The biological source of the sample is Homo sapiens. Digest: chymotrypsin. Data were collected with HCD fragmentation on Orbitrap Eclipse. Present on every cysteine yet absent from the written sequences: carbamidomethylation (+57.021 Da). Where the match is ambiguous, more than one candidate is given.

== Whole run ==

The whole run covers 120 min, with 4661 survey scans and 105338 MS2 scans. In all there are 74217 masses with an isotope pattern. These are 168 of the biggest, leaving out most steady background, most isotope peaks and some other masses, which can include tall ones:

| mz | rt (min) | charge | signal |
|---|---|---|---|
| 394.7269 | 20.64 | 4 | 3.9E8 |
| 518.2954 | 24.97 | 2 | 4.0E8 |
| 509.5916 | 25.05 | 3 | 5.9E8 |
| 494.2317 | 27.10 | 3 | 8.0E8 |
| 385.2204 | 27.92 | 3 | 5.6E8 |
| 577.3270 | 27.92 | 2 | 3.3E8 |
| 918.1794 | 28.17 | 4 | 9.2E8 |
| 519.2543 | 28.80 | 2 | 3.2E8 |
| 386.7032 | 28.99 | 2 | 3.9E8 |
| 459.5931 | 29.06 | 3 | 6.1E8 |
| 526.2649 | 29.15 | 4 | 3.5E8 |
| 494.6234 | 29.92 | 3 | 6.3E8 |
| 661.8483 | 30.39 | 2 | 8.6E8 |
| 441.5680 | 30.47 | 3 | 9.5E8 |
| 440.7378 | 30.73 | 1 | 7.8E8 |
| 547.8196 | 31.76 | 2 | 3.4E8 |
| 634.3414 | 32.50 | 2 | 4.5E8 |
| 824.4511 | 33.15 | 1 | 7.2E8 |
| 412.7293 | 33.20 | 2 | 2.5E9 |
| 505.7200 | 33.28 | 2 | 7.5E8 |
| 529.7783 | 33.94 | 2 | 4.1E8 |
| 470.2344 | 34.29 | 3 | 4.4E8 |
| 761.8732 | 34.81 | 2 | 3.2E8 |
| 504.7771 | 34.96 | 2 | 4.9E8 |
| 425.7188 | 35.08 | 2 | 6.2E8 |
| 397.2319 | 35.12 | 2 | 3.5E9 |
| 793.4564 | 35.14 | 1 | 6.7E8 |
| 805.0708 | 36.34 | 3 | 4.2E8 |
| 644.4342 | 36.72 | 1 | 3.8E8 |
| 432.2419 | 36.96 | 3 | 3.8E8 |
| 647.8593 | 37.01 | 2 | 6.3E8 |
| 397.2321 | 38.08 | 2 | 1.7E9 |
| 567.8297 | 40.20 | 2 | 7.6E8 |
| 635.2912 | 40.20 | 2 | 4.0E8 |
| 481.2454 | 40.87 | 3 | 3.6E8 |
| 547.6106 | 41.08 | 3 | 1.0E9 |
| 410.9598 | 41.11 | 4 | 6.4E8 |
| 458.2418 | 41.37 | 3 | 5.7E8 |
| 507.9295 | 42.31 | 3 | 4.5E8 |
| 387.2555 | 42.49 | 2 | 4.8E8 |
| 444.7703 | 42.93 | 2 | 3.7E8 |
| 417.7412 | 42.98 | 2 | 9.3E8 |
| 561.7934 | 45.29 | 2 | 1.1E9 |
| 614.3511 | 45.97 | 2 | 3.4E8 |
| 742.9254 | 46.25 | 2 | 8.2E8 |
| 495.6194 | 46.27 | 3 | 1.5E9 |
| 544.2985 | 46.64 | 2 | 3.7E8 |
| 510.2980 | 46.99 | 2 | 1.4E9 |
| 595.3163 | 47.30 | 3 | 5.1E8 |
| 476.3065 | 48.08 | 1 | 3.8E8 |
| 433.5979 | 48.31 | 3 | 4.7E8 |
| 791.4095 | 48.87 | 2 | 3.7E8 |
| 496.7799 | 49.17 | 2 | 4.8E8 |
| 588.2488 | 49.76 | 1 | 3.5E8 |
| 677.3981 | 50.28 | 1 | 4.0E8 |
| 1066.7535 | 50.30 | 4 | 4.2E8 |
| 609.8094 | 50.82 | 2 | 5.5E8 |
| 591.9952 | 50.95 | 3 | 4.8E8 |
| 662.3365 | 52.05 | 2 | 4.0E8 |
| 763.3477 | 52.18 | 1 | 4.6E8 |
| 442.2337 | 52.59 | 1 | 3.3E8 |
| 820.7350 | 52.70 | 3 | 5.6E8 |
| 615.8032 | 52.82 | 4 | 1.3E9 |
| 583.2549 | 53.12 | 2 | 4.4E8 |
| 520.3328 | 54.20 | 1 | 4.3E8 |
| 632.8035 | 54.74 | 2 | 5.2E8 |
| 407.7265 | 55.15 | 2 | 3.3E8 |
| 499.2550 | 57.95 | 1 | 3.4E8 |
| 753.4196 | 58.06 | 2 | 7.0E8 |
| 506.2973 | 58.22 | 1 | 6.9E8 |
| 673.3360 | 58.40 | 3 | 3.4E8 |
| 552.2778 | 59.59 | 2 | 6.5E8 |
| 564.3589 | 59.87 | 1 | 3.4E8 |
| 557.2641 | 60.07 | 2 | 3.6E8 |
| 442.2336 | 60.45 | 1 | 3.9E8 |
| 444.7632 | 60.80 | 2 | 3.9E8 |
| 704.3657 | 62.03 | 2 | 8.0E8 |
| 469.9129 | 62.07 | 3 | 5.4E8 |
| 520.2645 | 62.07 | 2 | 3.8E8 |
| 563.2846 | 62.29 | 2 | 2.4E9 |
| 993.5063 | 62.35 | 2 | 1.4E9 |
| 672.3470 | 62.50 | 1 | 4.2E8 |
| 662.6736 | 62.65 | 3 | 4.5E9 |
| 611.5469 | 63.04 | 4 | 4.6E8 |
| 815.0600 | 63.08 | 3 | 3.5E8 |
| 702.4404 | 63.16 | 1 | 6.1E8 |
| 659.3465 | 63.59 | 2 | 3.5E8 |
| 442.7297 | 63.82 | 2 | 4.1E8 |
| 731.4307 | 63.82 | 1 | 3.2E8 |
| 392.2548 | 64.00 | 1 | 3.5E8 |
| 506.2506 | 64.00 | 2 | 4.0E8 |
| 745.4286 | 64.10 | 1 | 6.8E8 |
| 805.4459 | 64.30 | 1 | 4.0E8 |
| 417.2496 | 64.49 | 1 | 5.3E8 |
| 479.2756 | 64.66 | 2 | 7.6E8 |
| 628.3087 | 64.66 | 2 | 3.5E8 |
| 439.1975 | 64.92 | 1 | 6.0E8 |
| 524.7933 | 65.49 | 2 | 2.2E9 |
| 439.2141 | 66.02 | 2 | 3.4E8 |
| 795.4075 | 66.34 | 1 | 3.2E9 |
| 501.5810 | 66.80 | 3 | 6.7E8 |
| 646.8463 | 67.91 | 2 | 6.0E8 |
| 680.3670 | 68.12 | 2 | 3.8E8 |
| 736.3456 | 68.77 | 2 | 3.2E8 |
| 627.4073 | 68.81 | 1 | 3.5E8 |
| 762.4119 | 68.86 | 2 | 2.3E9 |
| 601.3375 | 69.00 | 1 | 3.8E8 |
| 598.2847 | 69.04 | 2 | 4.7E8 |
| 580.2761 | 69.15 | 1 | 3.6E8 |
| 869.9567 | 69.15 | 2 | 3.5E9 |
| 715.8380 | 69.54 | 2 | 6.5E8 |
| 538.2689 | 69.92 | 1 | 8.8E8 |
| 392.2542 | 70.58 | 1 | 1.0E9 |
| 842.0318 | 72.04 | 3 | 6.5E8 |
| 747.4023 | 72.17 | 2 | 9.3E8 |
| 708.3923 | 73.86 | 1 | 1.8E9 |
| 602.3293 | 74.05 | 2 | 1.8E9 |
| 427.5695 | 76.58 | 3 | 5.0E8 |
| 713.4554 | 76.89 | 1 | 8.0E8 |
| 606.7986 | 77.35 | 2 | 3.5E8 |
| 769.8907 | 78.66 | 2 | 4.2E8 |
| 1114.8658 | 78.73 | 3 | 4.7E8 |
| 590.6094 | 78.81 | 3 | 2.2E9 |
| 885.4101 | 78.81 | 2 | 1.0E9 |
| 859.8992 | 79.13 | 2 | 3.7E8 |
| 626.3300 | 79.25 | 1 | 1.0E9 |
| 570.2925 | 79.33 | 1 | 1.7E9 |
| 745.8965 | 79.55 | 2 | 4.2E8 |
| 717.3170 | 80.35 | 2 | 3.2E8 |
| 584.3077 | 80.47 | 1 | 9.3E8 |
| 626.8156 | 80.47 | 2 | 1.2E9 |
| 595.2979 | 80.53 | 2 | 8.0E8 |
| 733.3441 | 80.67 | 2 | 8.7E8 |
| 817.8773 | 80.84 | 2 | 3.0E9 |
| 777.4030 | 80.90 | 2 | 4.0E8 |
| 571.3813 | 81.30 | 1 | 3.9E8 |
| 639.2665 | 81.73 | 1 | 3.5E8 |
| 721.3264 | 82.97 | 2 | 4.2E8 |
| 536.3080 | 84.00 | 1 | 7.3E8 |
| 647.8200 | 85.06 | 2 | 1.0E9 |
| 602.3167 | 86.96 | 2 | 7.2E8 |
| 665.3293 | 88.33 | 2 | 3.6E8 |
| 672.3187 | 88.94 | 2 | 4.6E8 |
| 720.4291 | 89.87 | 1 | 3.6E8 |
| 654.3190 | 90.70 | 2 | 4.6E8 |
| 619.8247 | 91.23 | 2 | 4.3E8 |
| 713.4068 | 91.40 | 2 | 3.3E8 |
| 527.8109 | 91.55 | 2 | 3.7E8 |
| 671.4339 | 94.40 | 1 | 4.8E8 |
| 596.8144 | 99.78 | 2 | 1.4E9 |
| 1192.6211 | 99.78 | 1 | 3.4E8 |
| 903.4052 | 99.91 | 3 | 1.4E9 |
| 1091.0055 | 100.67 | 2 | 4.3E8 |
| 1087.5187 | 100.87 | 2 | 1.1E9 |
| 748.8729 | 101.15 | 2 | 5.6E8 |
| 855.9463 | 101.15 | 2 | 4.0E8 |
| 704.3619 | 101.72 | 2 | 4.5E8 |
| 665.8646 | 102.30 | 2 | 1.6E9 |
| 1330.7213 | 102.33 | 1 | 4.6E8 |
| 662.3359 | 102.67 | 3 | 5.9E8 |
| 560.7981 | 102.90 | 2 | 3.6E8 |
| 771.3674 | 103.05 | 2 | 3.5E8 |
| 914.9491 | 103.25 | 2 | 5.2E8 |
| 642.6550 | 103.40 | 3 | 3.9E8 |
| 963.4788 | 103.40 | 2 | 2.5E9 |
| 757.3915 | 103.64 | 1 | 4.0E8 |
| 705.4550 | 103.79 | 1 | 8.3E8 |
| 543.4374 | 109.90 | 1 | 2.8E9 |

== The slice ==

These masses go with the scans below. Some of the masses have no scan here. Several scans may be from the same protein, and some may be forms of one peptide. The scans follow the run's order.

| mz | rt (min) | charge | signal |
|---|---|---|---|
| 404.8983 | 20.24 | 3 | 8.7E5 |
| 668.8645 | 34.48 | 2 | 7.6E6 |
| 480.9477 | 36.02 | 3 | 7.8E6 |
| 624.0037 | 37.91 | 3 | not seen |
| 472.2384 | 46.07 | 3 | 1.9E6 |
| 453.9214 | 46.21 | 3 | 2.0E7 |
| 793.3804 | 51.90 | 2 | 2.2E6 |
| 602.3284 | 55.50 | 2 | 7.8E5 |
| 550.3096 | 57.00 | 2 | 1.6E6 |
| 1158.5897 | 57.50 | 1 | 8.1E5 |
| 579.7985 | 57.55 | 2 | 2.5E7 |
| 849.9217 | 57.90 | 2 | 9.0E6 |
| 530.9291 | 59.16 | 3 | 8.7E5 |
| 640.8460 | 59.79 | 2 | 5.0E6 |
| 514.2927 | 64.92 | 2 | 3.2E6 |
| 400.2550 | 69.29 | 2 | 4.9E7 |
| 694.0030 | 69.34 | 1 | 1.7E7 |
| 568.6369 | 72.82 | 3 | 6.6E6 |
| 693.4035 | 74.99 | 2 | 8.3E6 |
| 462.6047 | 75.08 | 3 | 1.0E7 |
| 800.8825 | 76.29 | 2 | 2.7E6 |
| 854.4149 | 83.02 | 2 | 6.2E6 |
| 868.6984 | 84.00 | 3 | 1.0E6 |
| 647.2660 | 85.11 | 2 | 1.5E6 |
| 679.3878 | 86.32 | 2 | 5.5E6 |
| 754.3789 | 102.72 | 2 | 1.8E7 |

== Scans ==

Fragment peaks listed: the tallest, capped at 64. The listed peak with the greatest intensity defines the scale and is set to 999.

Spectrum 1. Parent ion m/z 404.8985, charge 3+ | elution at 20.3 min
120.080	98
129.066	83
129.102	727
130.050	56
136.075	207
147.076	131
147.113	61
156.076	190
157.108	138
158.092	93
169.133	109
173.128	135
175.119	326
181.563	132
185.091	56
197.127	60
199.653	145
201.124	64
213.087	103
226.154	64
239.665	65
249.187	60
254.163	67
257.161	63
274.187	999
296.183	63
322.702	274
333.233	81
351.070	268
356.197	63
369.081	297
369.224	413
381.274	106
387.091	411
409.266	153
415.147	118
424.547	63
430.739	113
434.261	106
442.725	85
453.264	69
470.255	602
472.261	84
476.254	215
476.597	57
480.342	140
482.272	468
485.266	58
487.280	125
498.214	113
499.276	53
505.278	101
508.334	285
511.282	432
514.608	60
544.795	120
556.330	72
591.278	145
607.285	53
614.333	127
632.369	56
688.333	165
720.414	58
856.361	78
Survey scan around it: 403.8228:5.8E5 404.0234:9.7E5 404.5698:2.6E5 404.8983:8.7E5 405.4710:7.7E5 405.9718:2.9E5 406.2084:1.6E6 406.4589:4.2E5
Fragment annotation:
157.11: b2++
158.09: y1-NH3
175.12: y1
257.16: y2-NH3
274.19: y2
296.18: b2-NH3
369.22: b6++
409.27: b3-NH3
415.15: int PDSD
470.26: b8++
476.25: y4
508.33: b4-NH3
511.28: b9-NH3++
591.28: y5
688.33: y6
720.41: b6-NH3
Peptide candidates:
1) RRLVPDSDVR - confident

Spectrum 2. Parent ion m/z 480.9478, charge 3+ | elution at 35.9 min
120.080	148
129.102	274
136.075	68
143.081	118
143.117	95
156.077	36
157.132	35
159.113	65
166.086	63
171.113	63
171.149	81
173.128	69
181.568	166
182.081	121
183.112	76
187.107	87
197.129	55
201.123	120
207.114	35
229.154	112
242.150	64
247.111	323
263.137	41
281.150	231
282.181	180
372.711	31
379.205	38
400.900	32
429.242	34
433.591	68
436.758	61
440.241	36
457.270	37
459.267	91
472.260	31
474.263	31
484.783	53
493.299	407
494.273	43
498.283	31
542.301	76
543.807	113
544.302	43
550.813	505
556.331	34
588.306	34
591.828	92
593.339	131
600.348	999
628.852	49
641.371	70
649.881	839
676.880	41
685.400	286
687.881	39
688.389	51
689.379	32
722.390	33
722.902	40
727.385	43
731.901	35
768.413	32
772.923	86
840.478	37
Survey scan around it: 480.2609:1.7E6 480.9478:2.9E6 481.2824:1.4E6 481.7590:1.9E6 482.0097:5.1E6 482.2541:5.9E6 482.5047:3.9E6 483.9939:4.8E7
Fragment annotation:
143.08: b2
171.11: y2-H2O
242.15: b3
372.71: y6++
433.59: y11+++
457.27: y12+++
459.27: y4
484.78: y8-NH3++
493.30: y8++
542.30: y9-NH3++
550.81: y9++
588.31: y5
591.83: y10-NH3++
600.35: y10++
641.37: y11-NH3++
649.88: y11++
676.88: y12-NH3++
685.40: y12++
727.39: y6-NH3
840.48: y7-NH3
Peptide candidates:
1) AAVVDKIRENRGL - confident

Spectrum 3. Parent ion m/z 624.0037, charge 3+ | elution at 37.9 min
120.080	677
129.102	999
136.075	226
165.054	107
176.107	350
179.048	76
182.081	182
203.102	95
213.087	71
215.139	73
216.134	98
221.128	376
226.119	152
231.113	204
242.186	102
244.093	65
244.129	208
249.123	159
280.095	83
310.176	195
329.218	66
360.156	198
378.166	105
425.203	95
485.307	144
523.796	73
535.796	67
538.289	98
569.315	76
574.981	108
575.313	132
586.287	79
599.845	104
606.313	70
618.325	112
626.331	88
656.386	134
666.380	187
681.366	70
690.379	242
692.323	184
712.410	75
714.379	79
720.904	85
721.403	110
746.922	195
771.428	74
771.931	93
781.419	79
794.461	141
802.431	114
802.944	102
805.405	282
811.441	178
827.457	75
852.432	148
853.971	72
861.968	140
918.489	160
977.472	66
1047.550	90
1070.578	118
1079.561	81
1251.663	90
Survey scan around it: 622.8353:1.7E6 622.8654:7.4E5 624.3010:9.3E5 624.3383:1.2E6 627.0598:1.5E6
Fragment annotation:
120.08: imm(F)
136.08: imm(Y)
182.08: y1
216.13: int KD-CO
221.13: a2
231.11: b2-H2O
242.19: int LK
244.09: int DQ
244.13: int KD
249.12: b2
310.18: y2
360.16: b3-H2O
378.17: b3
425.20: y3
485.31: int KKID
538.29: y4
574.98: y14+++
575.31: y14+++ M+1
618.33: precursor-NH3+++
626.33: y10++
666.38: y5
690.38: y11++
746.92: y12++
802.43: y13-H2O++
811.44: y13++
861.97: y14++
1251.66: y10
Peptide candidates:
1) FTELKDDQVKKIDKY - confident

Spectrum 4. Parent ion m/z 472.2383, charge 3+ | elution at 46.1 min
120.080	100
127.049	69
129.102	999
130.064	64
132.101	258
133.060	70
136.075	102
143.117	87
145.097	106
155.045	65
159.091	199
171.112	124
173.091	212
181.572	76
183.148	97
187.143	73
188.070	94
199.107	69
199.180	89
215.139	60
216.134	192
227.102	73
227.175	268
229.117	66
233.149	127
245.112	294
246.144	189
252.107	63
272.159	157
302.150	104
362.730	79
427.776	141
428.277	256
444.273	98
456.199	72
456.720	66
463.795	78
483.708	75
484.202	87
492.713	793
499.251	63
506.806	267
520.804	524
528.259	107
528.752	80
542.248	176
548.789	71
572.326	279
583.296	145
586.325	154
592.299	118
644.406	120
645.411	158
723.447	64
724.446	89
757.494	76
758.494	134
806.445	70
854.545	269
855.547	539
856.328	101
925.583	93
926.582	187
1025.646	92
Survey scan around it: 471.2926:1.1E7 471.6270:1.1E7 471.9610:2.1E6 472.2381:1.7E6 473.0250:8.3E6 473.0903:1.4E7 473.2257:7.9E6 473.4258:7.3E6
Fragment annotation:
132.10: y1
215.14: y2-H2O
233.15: y2
483.71: b9-H2O++
484.20: b9-NH3++
492.71: b9++
542.25: b10++
Peptide candidates:
1) KATDCVGHDVVTL - fairly confident

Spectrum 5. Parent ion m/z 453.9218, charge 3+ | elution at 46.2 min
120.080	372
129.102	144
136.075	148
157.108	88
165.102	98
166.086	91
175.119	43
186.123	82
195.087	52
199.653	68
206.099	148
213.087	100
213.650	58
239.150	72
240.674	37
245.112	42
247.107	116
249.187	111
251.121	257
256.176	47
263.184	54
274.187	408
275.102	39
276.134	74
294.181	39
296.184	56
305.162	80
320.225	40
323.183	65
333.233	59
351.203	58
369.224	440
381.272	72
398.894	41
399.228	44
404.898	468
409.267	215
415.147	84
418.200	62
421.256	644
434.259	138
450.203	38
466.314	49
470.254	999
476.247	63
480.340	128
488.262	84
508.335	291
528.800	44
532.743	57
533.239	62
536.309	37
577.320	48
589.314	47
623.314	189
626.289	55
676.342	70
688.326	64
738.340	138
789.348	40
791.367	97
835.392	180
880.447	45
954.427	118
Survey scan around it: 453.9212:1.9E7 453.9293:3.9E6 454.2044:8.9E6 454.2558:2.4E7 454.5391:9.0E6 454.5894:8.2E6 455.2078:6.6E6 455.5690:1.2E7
Compared with scan 1, this peptide measures about 147.07 Da heavier. Recurring here: that scan's b2++, b6++ and b8++. Moved by the same mass: that scan's y2 to 421.26 (y3 here), y4 to 623.31 (y5 here), y5 to 738.34 (y6 here), y6 to 835.39 (y7 here).
Fragment annotation:
120.08: imm(F)
157.11: b2++
166.09: y1
213.09: int PD
213.65: b3++
256.18: int VR
263.18: b4++
296.18: b2-NH3
305.16: y2-NH3
369.22: b6++
409.27: b3-NH3
415.15: int PDSD
418.20: y7++
421.26: y3
466.31: int RLVP
470.25: b8++
508.34: b4-NH3
623.31: y5
738.34: y6
835.39: y7
Peptide candidates:
1) RRLVPDSDVRF - confident

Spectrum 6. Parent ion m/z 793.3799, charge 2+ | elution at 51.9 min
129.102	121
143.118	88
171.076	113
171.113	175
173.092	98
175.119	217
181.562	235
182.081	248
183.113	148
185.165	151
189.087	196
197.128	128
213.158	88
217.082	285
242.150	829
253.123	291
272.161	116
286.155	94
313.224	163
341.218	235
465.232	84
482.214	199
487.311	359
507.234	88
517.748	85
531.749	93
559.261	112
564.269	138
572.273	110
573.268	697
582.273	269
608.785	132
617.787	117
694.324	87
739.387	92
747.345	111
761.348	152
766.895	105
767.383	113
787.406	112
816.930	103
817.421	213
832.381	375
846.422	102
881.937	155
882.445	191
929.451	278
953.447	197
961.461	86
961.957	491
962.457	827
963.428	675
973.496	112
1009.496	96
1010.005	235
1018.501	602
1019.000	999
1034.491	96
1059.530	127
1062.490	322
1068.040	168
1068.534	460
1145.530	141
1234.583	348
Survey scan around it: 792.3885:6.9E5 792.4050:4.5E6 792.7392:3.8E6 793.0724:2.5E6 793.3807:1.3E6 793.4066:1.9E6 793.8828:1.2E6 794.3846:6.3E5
Fragment annotation:
182.08: y1
189.09: a2
217.08: b2
242.15: int AVA
253.12: y2
272.16: int VTA
482.21: b11++
531.75: b12++
573.27: b13-H2O++
582.27: b13++
608.79: b14-H2O++
617.79: b14++
694.32: b16-NH3++
761.35: b9
832.38: b10
963.43: b11
1034.49: a12
1062.49: b12
1145.53: b13-H2O
1234.58: b14
Peptide candidates:
1) SESGSGKGAAMVTAVAY - confident

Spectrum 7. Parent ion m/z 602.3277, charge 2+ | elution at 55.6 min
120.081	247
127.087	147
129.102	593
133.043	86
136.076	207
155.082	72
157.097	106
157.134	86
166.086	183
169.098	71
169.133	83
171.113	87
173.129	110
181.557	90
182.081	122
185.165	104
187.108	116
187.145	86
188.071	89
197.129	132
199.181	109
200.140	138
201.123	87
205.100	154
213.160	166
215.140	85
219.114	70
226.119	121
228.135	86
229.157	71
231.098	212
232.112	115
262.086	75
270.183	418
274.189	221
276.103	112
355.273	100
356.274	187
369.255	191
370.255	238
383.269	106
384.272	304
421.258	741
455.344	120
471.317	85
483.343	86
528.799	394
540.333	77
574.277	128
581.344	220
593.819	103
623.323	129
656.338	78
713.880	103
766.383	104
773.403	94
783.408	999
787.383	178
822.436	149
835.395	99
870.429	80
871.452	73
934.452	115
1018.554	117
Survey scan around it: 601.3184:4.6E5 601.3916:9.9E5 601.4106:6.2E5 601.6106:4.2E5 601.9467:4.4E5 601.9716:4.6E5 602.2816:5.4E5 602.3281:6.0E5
Against scan 5, the neutral mass is about 156.10 Da lighter. Recurring here: scan 5's y1, y3, y5 and y7.
Fragment annotation:
120.08: imm(F)
166.09: y1
369.26: b3
421.26: y3
581.34: b5
593.82: precursor-NH3++
623.32: y5
766.38: b7-NH3
783.41: b7
835.40: y7
934.45: y8
Peptide candidates:
1) RLVPDSDVRF - confident

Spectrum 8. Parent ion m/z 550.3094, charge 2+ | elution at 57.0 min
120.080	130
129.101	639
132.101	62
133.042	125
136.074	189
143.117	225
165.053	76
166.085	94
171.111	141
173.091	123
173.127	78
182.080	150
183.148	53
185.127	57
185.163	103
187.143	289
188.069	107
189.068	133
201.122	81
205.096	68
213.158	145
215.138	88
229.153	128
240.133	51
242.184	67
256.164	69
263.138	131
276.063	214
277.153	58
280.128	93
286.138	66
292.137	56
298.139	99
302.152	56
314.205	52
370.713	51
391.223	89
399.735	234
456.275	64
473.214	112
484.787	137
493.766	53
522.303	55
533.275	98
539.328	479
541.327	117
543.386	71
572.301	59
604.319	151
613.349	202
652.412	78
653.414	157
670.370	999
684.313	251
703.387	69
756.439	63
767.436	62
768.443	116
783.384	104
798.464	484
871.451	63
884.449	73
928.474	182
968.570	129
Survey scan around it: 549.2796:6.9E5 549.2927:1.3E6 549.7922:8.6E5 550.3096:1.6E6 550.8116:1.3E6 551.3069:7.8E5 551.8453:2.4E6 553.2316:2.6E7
Fragment annotation:
132.10: y1
189.07: b2
229.15: y2
302.15: b3
370.71: b7++
391.22: y7-NH3++
399.74: y7++
456.28: y8++
484.79: y9++
613.35: y5
670.37: y6
798.46: y7
871.45: b8
968.57: y9
Peptide candidates:
1) MGIKGPRMPL - confident

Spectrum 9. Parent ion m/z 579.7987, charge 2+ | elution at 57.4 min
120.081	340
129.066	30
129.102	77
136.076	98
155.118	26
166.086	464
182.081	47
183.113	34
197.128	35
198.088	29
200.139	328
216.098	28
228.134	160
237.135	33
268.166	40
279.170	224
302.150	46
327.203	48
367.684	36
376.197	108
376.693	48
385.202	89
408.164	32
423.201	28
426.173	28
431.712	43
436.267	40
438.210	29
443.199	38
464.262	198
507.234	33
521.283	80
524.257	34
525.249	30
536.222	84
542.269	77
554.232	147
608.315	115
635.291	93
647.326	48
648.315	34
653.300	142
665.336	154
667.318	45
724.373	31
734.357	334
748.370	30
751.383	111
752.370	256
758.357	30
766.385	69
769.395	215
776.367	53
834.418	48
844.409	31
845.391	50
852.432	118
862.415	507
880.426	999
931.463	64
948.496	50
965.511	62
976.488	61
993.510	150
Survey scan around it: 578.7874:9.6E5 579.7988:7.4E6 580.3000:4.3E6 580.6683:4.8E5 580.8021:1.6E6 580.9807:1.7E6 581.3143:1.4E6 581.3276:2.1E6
Fragment annotation:
120.08: imm(F)
166.09: y1
198.09: int SQ-H2O
200.14: a2
216.10: int SQ
228.13: b2
237.14: int VH
279.17: y2
327.20: b3
367.68: b8-H2O++
431.71: b9-H2O++
436.27: a4
464.26: b4
521.28: b5
608.32: b6
647.33: b7-H2O
648.32: b7-NH3
665.34: b7
724.37: a8
734.36: b8-H2O
752.37: b8
852.43: a9
862.42: b9-H2O
880.43: b9
931.46: y9
965.51: a10
976.49: b10-NH3
993.51: b10
Peptide candidates:
1) NIVHGSGSQLF - confident

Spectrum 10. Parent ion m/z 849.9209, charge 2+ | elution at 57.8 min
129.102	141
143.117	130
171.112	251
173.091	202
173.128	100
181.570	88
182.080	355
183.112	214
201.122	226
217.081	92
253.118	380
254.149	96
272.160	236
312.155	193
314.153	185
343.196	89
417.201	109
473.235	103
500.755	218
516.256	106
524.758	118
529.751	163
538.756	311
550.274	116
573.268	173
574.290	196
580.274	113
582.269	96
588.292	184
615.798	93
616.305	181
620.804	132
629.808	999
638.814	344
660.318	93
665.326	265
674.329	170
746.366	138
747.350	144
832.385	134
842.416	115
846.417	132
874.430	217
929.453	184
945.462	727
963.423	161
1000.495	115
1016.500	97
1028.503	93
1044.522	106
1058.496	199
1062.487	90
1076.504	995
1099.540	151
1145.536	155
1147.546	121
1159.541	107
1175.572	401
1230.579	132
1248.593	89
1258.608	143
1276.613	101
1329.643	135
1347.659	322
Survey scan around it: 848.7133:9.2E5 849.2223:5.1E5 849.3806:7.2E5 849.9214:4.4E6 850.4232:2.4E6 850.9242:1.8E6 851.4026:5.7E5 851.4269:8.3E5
Compared with scan 6, this peptide measures about 113.08 Da heavier. Shared peaks include that scan's y1 and y2. Moved by the same mass, divided by the ion's charge: scan 6's b9 to 874.43 (b10 here), b10 to 945.46 (b11 here), b11 to 1076.50 (b12 here), b11++ to 538.76 (b12++ here), b12 to 1175.57 (b13 here).
Fragment annotation:
143.12: int AV-CO
171.11: int AV
173.09: int TA
173.13: a2
182.08: y1
183.11: b2-H2O
201.12: b2
217.08: int SE
253.12: y2
254.15: int VTA-H2O
272.16: int VTA
312.16: b3-H2O
343.20: int TAVA
417.20: b4
473.24: b11++
529.75: b12-H2O++
538.76: b12++
588.29: b13++
629.81: b14-H2O++
638.81: b14++
665.33: b15-H2O++
674.33: b15++
746.37: b8
874.43: b10
945.46: b11
1058.50: b12-H2O
1076.50: b12
1175.57: b13
1258.61: b14-H2O
1276.61: b14
1329.64: b15-H2O
1347.66: b15
Peptide candidates:
1) LSESGSGKGAAMVTAVAY - confident

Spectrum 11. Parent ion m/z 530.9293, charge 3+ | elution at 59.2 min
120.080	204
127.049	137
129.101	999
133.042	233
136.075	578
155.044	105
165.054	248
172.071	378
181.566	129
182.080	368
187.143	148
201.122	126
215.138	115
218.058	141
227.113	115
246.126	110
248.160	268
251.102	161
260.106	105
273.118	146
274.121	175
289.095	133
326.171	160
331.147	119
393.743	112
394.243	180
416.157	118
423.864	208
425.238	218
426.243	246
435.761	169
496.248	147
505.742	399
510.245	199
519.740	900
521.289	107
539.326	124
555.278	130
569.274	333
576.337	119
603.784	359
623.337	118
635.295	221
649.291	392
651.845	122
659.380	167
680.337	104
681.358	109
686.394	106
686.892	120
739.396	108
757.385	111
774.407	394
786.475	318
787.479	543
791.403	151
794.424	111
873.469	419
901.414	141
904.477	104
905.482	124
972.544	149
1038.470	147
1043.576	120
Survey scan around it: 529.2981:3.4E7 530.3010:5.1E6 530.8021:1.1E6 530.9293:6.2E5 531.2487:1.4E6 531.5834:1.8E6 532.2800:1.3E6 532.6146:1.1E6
Fragment annotation:
133.04: a1
218.06: b2
289.10: b3
623.34: y11++
651.85: y12++
659.38: y5
757.39: y6-NH3
774.41: y6
873.47: y7
972.54: y8
1043.58: y9
Peptide candidates:
1) CGAGMAAVVDKIREN - confident

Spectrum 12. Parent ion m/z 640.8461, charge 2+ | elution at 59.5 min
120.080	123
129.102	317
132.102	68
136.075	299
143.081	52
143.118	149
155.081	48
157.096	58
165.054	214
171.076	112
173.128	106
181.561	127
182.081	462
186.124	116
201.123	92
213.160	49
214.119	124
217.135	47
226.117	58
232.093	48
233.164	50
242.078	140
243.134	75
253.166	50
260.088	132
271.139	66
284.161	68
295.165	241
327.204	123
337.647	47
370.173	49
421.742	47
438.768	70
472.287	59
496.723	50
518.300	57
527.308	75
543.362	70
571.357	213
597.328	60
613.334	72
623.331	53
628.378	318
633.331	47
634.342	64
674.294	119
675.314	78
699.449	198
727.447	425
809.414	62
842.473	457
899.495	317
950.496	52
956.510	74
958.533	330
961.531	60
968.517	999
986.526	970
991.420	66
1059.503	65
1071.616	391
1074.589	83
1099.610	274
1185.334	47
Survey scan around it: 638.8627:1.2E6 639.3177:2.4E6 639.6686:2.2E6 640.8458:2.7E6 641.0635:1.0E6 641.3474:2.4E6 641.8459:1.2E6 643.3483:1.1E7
Fragment annotation:
129.10: int VG-CO
136.08: imm(Y)
157.10: int VG
173.13: int TV-CO
182.08: y1
201.12: int TV
242.08: int DGS-H2O
253.17: b2-NH3
260.09: int DGS
295.17: y2
421.74: b8++
472.29: b4
543.36: a5
571.36: b5
628.38: b6
699.45: a7
727.45: b7
842.47: b8
899.50: b9
958.53: a10
968.52: b10-H2O
986.53: b10
1071.62: a11
1099.61: b11
Peptide candidates:
1) LRTTVGVDGSLY - confident

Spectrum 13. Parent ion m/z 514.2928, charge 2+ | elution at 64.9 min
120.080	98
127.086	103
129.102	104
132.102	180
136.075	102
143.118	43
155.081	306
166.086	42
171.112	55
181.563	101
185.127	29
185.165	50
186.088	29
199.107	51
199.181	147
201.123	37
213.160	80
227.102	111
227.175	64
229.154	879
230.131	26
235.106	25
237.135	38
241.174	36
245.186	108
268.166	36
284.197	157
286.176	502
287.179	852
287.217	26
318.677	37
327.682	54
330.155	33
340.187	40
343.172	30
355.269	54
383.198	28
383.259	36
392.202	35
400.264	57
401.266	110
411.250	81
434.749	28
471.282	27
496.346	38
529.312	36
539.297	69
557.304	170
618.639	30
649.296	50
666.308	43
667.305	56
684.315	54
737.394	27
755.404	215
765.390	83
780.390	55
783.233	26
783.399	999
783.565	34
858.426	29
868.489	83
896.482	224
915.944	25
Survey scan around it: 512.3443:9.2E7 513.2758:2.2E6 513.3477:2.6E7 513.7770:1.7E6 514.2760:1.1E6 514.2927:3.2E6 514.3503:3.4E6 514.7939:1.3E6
Fragment annotation:
132.10: y1
227.18: y2-H2O
245.19: y2
318.68: b6-H2O++
327.68: b6++
340.19: int PEL
343.17: b3
383.20: b7-H2O++
392.20: b7++
471.28: y4
529.31: a5
539.30: b5-H2O
557.30: b5
755.40: a7
765.39: b7-H2O
783.40: b7
868.49: a8
896.48: b8
Peptide candidates:
1) EGRITPELL - fairly confident

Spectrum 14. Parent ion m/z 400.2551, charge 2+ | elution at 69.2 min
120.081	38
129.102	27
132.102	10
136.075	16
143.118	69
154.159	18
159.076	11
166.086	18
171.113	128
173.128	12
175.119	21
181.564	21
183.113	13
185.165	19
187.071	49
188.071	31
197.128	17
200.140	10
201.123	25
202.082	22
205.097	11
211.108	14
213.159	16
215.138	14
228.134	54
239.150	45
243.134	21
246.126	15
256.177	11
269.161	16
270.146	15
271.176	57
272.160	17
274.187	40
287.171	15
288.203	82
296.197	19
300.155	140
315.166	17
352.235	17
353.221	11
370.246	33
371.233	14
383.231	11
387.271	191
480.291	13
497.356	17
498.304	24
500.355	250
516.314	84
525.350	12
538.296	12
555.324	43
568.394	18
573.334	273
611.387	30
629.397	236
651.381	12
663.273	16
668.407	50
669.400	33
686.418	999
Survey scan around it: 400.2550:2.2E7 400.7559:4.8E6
Fragment annotation:
132.10: y1
143.12: a2
159.08: int GE-CO
171.11: b2
185.17: int LV-CO
187.07: int GE
213.16: int LV
215.14: int EL-CO
243.13: int EL
256.18: int VR
271.18: y2-NH3
272.16: a3
288.20: y2
300.16: b3
370.25: y3-NH3
387.27: y3
498.30: int ELVR
500.36: y4
611.39: y5-H2O
629.40: y5
651.38: b6-NH3
668.41: b6
686.42: y6
Peptide candidates:
1) LGELVRL - confident

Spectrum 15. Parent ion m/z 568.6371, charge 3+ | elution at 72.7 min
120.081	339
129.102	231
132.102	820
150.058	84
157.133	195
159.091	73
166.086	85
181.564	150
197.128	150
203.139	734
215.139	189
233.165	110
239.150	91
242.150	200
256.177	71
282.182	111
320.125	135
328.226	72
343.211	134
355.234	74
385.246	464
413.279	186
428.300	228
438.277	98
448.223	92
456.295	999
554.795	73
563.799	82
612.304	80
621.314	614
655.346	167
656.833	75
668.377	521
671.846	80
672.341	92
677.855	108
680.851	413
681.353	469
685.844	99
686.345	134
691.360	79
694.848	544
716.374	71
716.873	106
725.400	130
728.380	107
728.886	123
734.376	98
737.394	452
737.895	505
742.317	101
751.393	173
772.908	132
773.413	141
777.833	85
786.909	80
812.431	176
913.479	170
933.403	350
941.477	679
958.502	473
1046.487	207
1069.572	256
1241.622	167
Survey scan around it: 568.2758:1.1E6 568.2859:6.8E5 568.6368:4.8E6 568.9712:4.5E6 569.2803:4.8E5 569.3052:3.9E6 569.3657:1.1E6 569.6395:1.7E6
Fragment annotation:
120.08: b2-NH3++
132.10: y1
203.14: y2
239.15: b2-NH3
256.18: b2
320.13: int GDF
343.21: b3
428.30: a4
448.22: int KGDF
456.30: b4
554.80: b11-H2O++
563.80: b11++
612.30: b12-H2O++
621.31: b12++
668.38: b6
672.34: y13-H2O++
681.35: y13++
685.84: b13-H2O++
686.35: b13-H2O++ M+1
694.85: b13++
725.40: b7
751.39: b14++
786.91: b15++
812.43: b8
913.48: a9
941.48: b9
1069.57: b10
1241.62: b12
Peptide candidates:
1) VRSIPDGSEKGDFIAL - confident

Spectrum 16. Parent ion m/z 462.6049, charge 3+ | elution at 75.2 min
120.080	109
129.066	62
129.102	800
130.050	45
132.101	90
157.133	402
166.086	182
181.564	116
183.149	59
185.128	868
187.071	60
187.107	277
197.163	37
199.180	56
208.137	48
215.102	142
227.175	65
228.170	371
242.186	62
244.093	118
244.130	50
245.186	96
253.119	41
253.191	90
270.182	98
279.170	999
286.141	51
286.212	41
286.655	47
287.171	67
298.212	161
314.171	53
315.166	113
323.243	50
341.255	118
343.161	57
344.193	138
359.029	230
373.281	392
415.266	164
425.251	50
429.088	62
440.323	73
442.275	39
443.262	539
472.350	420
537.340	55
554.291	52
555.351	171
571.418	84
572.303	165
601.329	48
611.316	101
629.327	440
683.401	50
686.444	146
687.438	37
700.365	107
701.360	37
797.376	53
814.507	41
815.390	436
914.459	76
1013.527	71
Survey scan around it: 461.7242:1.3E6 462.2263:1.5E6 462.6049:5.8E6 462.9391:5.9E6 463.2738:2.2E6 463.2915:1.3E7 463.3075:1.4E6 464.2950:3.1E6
Fragment annotation:
132.10: y1
227.18: y2-H2O
244.09: int GAD
244.13: int SGV
245.19: y2
286.14: int GVE
286.21: y5++
286.66: b6++
287.17: b3
314.17: int DVV
315.17: b7++
341.26: int VKL
343.16: int GVEG
344.19: b4
373.28: y3
415.27: a5
425.25: b5-H2O
440.32: int VVKL
443.26: b5
472.35: y4
554.29: b6-H2O
571.42: y5
572.30: b6
601.33: a7
611.32: b7-H2O
629.33: b7
686.44: y6
700.37: b8
797.38: b9-H2O
814.51: y8
815.39: b9
914.46: b10
1013.53: b11
Peptide candidates:
1) KASGVEGADVVKLL - confident

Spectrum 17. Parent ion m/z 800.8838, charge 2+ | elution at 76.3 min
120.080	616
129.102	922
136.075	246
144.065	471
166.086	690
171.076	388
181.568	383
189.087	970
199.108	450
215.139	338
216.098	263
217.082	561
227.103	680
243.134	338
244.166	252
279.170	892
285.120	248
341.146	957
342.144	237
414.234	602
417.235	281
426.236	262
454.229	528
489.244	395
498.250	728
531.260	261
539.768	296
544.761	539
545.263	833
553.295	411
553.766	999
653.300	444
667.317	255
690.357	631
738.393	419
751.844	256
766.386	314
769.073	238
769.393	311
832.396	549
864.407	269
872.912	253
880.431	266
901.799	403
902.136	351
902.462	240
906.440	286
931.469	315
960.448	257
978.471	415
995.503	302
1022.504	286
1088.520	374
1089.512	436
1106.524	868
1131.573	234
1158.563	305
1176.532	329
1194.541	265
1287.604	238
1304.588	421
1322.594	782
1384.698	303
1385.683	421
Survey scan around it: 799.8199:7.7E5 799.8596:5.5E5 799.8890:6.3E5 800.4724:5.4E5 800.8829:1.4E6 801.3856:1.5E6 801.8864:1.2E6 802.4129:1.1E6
Relative to scan 9, the neutral mass is about 442.17 Da heavier. Shared peaks include that scan's y1, y2 and y9. Shifted by that mass: that scan's b4 to 906.44 (b8 here), b8 to 1194.54 (b12 here), b9 to 1322.59 (b13 here).
Fragment annotation:
120.08: imm(F)
166.09: y1
189.09: a2
217.08: b2
279.17: y2
341.15: int PEN
454.23: int PENI
545.26: b11-H2O++
553.30: int PENIV
653.30: b13-NH3++
690.36: int PENIVH
832.40: y8
906.44: b8
931.47: y9
1089.51: b11-H2O
1176.53: b12-H2O
1194.54: b12
1304.59: b13-H2O
1322.59: b13
1384.70: y13
Peptide candidates:
1) DTPENIVHGSGSQLF - confident

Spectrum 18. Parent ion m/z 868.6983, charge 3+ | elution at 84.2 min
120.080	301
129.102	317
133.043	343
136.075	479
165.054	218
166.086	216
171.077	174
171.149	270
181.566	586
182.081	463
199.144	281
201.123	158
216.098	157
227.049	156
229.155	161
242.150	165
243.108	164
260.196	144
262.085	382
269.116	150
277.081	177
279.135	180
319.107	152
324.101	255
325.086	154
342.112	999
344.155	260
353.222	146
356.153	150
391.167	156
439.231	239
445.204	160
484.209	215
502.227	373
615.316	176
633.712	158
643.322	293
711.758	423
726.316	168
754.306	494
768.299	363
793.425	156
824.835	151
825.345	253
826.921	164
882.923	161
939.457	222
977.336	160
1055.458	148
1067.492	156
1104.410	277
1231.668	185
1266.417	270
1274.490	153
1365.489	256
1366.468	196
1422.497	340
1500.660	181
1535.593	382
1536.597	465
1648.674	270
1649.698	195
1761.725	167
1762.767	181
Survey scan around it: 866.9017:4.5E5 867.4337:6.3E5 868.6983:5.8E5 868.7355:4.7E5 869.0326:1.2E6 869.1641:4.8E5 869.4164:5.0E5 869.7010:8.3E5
Fragment annotation:
133.04: imm(C(cam))
136.08: imm(Y)
182.08: y1
216.10: int GTG
262.09: b2
319.11: b3
324.10: y2-H2O
342.11: y2
344.16: int GTNA
633.71: b10++
711.76: b12++
768.30: b13++
824.84: b14++
977.34: b8
1266.42: b10
1365.49: b11
1422.50: b12
1535.59: b13
1536.60: b13 M+1
1648.67: b14
Peptide candidates:
1) TCGYDDQHCEVGLIIGTGTNACY - confident

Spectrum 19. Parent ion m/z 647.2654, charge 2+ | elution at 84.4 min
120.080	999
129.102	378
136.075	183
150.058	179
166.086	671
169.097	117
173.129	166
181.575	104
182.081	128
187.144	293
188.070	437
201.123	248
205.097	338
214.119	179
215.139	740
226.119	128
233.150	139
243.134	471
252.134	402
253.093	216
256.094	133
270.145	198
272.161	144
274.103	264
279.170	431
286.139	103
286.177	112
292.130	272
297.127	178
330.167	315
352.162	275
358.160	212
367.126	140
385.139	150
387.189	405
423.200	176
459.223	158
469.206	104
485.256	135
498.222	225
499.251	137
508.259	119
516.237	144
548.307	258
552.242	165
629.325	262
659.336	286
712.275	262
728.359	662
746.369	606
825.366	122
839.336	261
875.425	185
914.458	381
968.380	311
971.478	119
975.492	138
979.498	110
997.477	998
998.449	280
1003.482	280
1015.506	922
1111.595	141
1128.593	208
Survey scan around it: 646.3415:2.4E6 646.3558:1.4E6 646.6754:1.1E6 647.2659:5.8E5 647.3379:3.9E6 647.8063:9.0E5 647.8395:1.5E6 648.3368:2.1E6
Fragment annotation:
120.08: imm(F)
150.06: y1
253.09: b2
297.13: y2
352.16: b3
423.20: b4
552.24: b5
712.28: b6
825.37: b7
Peptide candidates:
1) DHVAECLGDFM - fairly confident

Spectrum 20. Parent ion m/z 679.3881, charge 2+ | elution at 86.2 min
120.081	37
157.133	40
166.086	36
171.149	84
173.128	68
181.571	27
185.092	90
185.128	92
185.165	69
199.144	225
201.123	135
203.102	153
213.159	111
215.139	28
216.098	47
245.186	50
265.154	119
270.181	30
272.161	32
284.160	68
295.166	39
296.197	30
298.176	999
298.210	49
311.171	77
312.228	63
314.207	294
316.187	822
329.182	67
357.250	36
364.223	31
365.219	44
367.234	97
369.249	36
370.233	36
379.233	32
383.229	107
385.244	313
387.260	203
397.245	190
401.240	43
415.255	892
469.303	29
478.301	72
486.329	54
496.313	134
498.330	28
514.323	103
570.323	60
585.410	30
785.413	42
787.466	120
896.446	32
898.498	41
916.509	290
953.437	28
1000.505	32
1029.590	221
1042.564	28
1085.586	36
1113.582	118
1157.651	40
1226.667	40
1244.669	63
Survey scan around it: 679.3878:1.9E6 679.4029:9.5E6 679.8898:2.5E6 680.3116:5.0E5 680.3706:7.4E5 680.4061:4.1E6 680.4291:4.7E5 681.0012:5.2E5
Fragment annotation:
173.13: a2
201.12: b2
245.19: y2
298.21: y3-H2O
311.17: b3-H2O
329.18: b3
570.32: y10-H2O++
585.41: y5
787.47: y7
898.50: y8-H2O
916.51: y8
1029.59: y9
1042.56: b9
1085.59: a10
1113.58: b10
1157.65: y10
1226.67: b11
1244.67: y11
Peptide candidates:
1) LSQIESDRLALL - confident

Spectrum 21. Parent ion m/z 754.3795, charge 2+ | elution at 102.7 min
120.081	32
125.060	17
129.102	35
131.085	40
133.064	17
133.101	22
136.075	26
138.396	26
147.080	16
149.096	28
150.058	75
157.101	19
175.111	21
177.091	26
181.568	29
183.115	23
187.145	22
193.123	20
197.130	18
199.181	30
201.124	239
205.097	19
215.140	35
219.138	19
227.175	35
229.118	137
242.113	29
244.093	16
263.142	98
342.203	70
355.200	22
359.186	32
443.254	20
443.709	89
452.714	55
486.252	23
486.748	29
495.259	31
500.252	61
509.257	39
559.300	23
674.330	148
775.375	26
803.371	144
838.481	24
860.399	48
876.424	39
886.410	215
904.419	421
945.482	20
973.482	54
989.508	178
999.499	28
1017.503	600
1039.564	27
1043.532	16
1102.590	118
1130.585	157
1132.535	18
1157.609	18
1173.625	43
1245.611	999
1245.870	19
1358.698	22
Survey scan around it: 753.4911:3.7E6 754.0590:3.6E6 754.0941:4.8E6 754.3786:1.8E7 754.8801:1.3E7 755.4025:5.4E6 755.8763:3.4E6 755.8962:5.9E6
Fragment annotation:
150.06: y1
187.15: int TL-CO
197.13: int TL-H2O
199.18: int LI-CO
201.12: int LS
215.14: int TL
227.18: int LI
229.12: int ID
263.14: y2
342.20: int LID
359.19: b3
443.71: b8-H2O++
452.71: b8++
500.25: b9-H2O++
509.26: b9++
559.30: b5
674.33: b6
775.38: a7
803.37: b7
876.42: a8
886.41: b8-H2O
904.42: b8
989.51: a9
999.50: b9-H2O
1017.50: b9
1102.59: a10
1130.59: b10
1245.61: b11
1358.70: b12
Peptide candidates:
1) AMRLSDETLIDIM - confident

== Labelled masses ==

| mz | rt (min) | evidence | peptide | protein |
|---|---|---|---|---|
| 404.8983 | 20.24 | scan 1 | RRLVPDSDVR | HK1 |
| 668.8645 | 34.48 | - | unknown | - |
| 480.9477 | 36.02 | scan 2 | AAVVDKIRENRGL | HK1 |
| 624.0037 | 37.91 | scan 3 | FTELKDDQVKKIDKY | HK1 |
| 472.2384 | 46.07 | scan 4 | KATDCVGHDVVTL | HK1 |
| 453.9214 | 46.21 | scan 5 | RRLVPDSDVRF | HK1 |
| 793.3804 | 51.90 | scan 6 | SESGSGKGAAMVTAVAY | HK1 |
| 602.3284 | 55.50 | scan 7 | RLVPDSDVRF | HK1 |
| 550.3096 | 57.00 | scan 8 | MGIKGPRMPL | HK1 |
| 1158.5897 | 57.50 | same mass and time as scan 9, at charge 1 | NIVHGSGSQLF | HK1 |
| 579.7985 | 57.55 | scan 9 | NIVHGSGSQLF | HK1 |
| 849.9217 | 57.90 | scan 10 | LSESGSGKGAAMVTAVAY | HK1 |
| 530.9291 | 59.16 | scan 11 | CGAGMAAVVDKIREN | HK1 |
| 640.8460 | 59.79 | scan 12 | LRTTVGVDGSLY | HK1 |
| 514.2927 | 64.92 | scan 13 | EGRITPELL | HK1 |
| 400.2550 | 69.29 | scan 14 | LGELVRL | HK1 (or a close relative) |
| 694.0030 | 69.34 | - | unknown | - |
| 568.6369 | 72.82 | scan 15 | VRSIPDGSEKGDFIAL | HK1 |
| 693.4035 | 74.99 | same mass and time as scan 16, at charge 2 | KASGVEGADVVKLL | HK1 |
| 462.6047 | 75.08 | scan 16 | KASGVEGADVVKLL | HK1 |
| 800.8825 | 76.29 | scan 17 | DTPENIVHGSGSQLF | HK1 |
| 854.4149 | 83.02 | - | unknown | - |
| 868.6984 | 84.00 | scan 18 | TCGYDDQHCEVGLIIGTGTNACY | HK1 |
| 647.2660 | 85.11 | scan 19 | DHVAECLGDFM | HK1 |
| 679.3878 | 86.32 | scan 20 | LSQIESDRLALL | HK1 (or a close relative) |
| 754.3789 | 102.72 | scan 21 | AMRLSDETLIDIM | HK1 |

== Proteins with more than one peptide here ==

- Scans 1, 2, 3, 4, 5, 6, 7, 8, 9, 10, 11, 12, 13, 14, 15, 16, 17, 18, 19, 20 and 21: 21 peptides of Hexokinase-1 (HK1, P19367). These scans cover residues 11-25, 28-40, 68-83, 113-138, 176-189, 216-238, 302-308, 321-329, 406-417, 432-442, 444-461, 589-598, 624-636, 787-798 and 834-851 of its 917 residues. 2 of the peptides could also come from a close relative.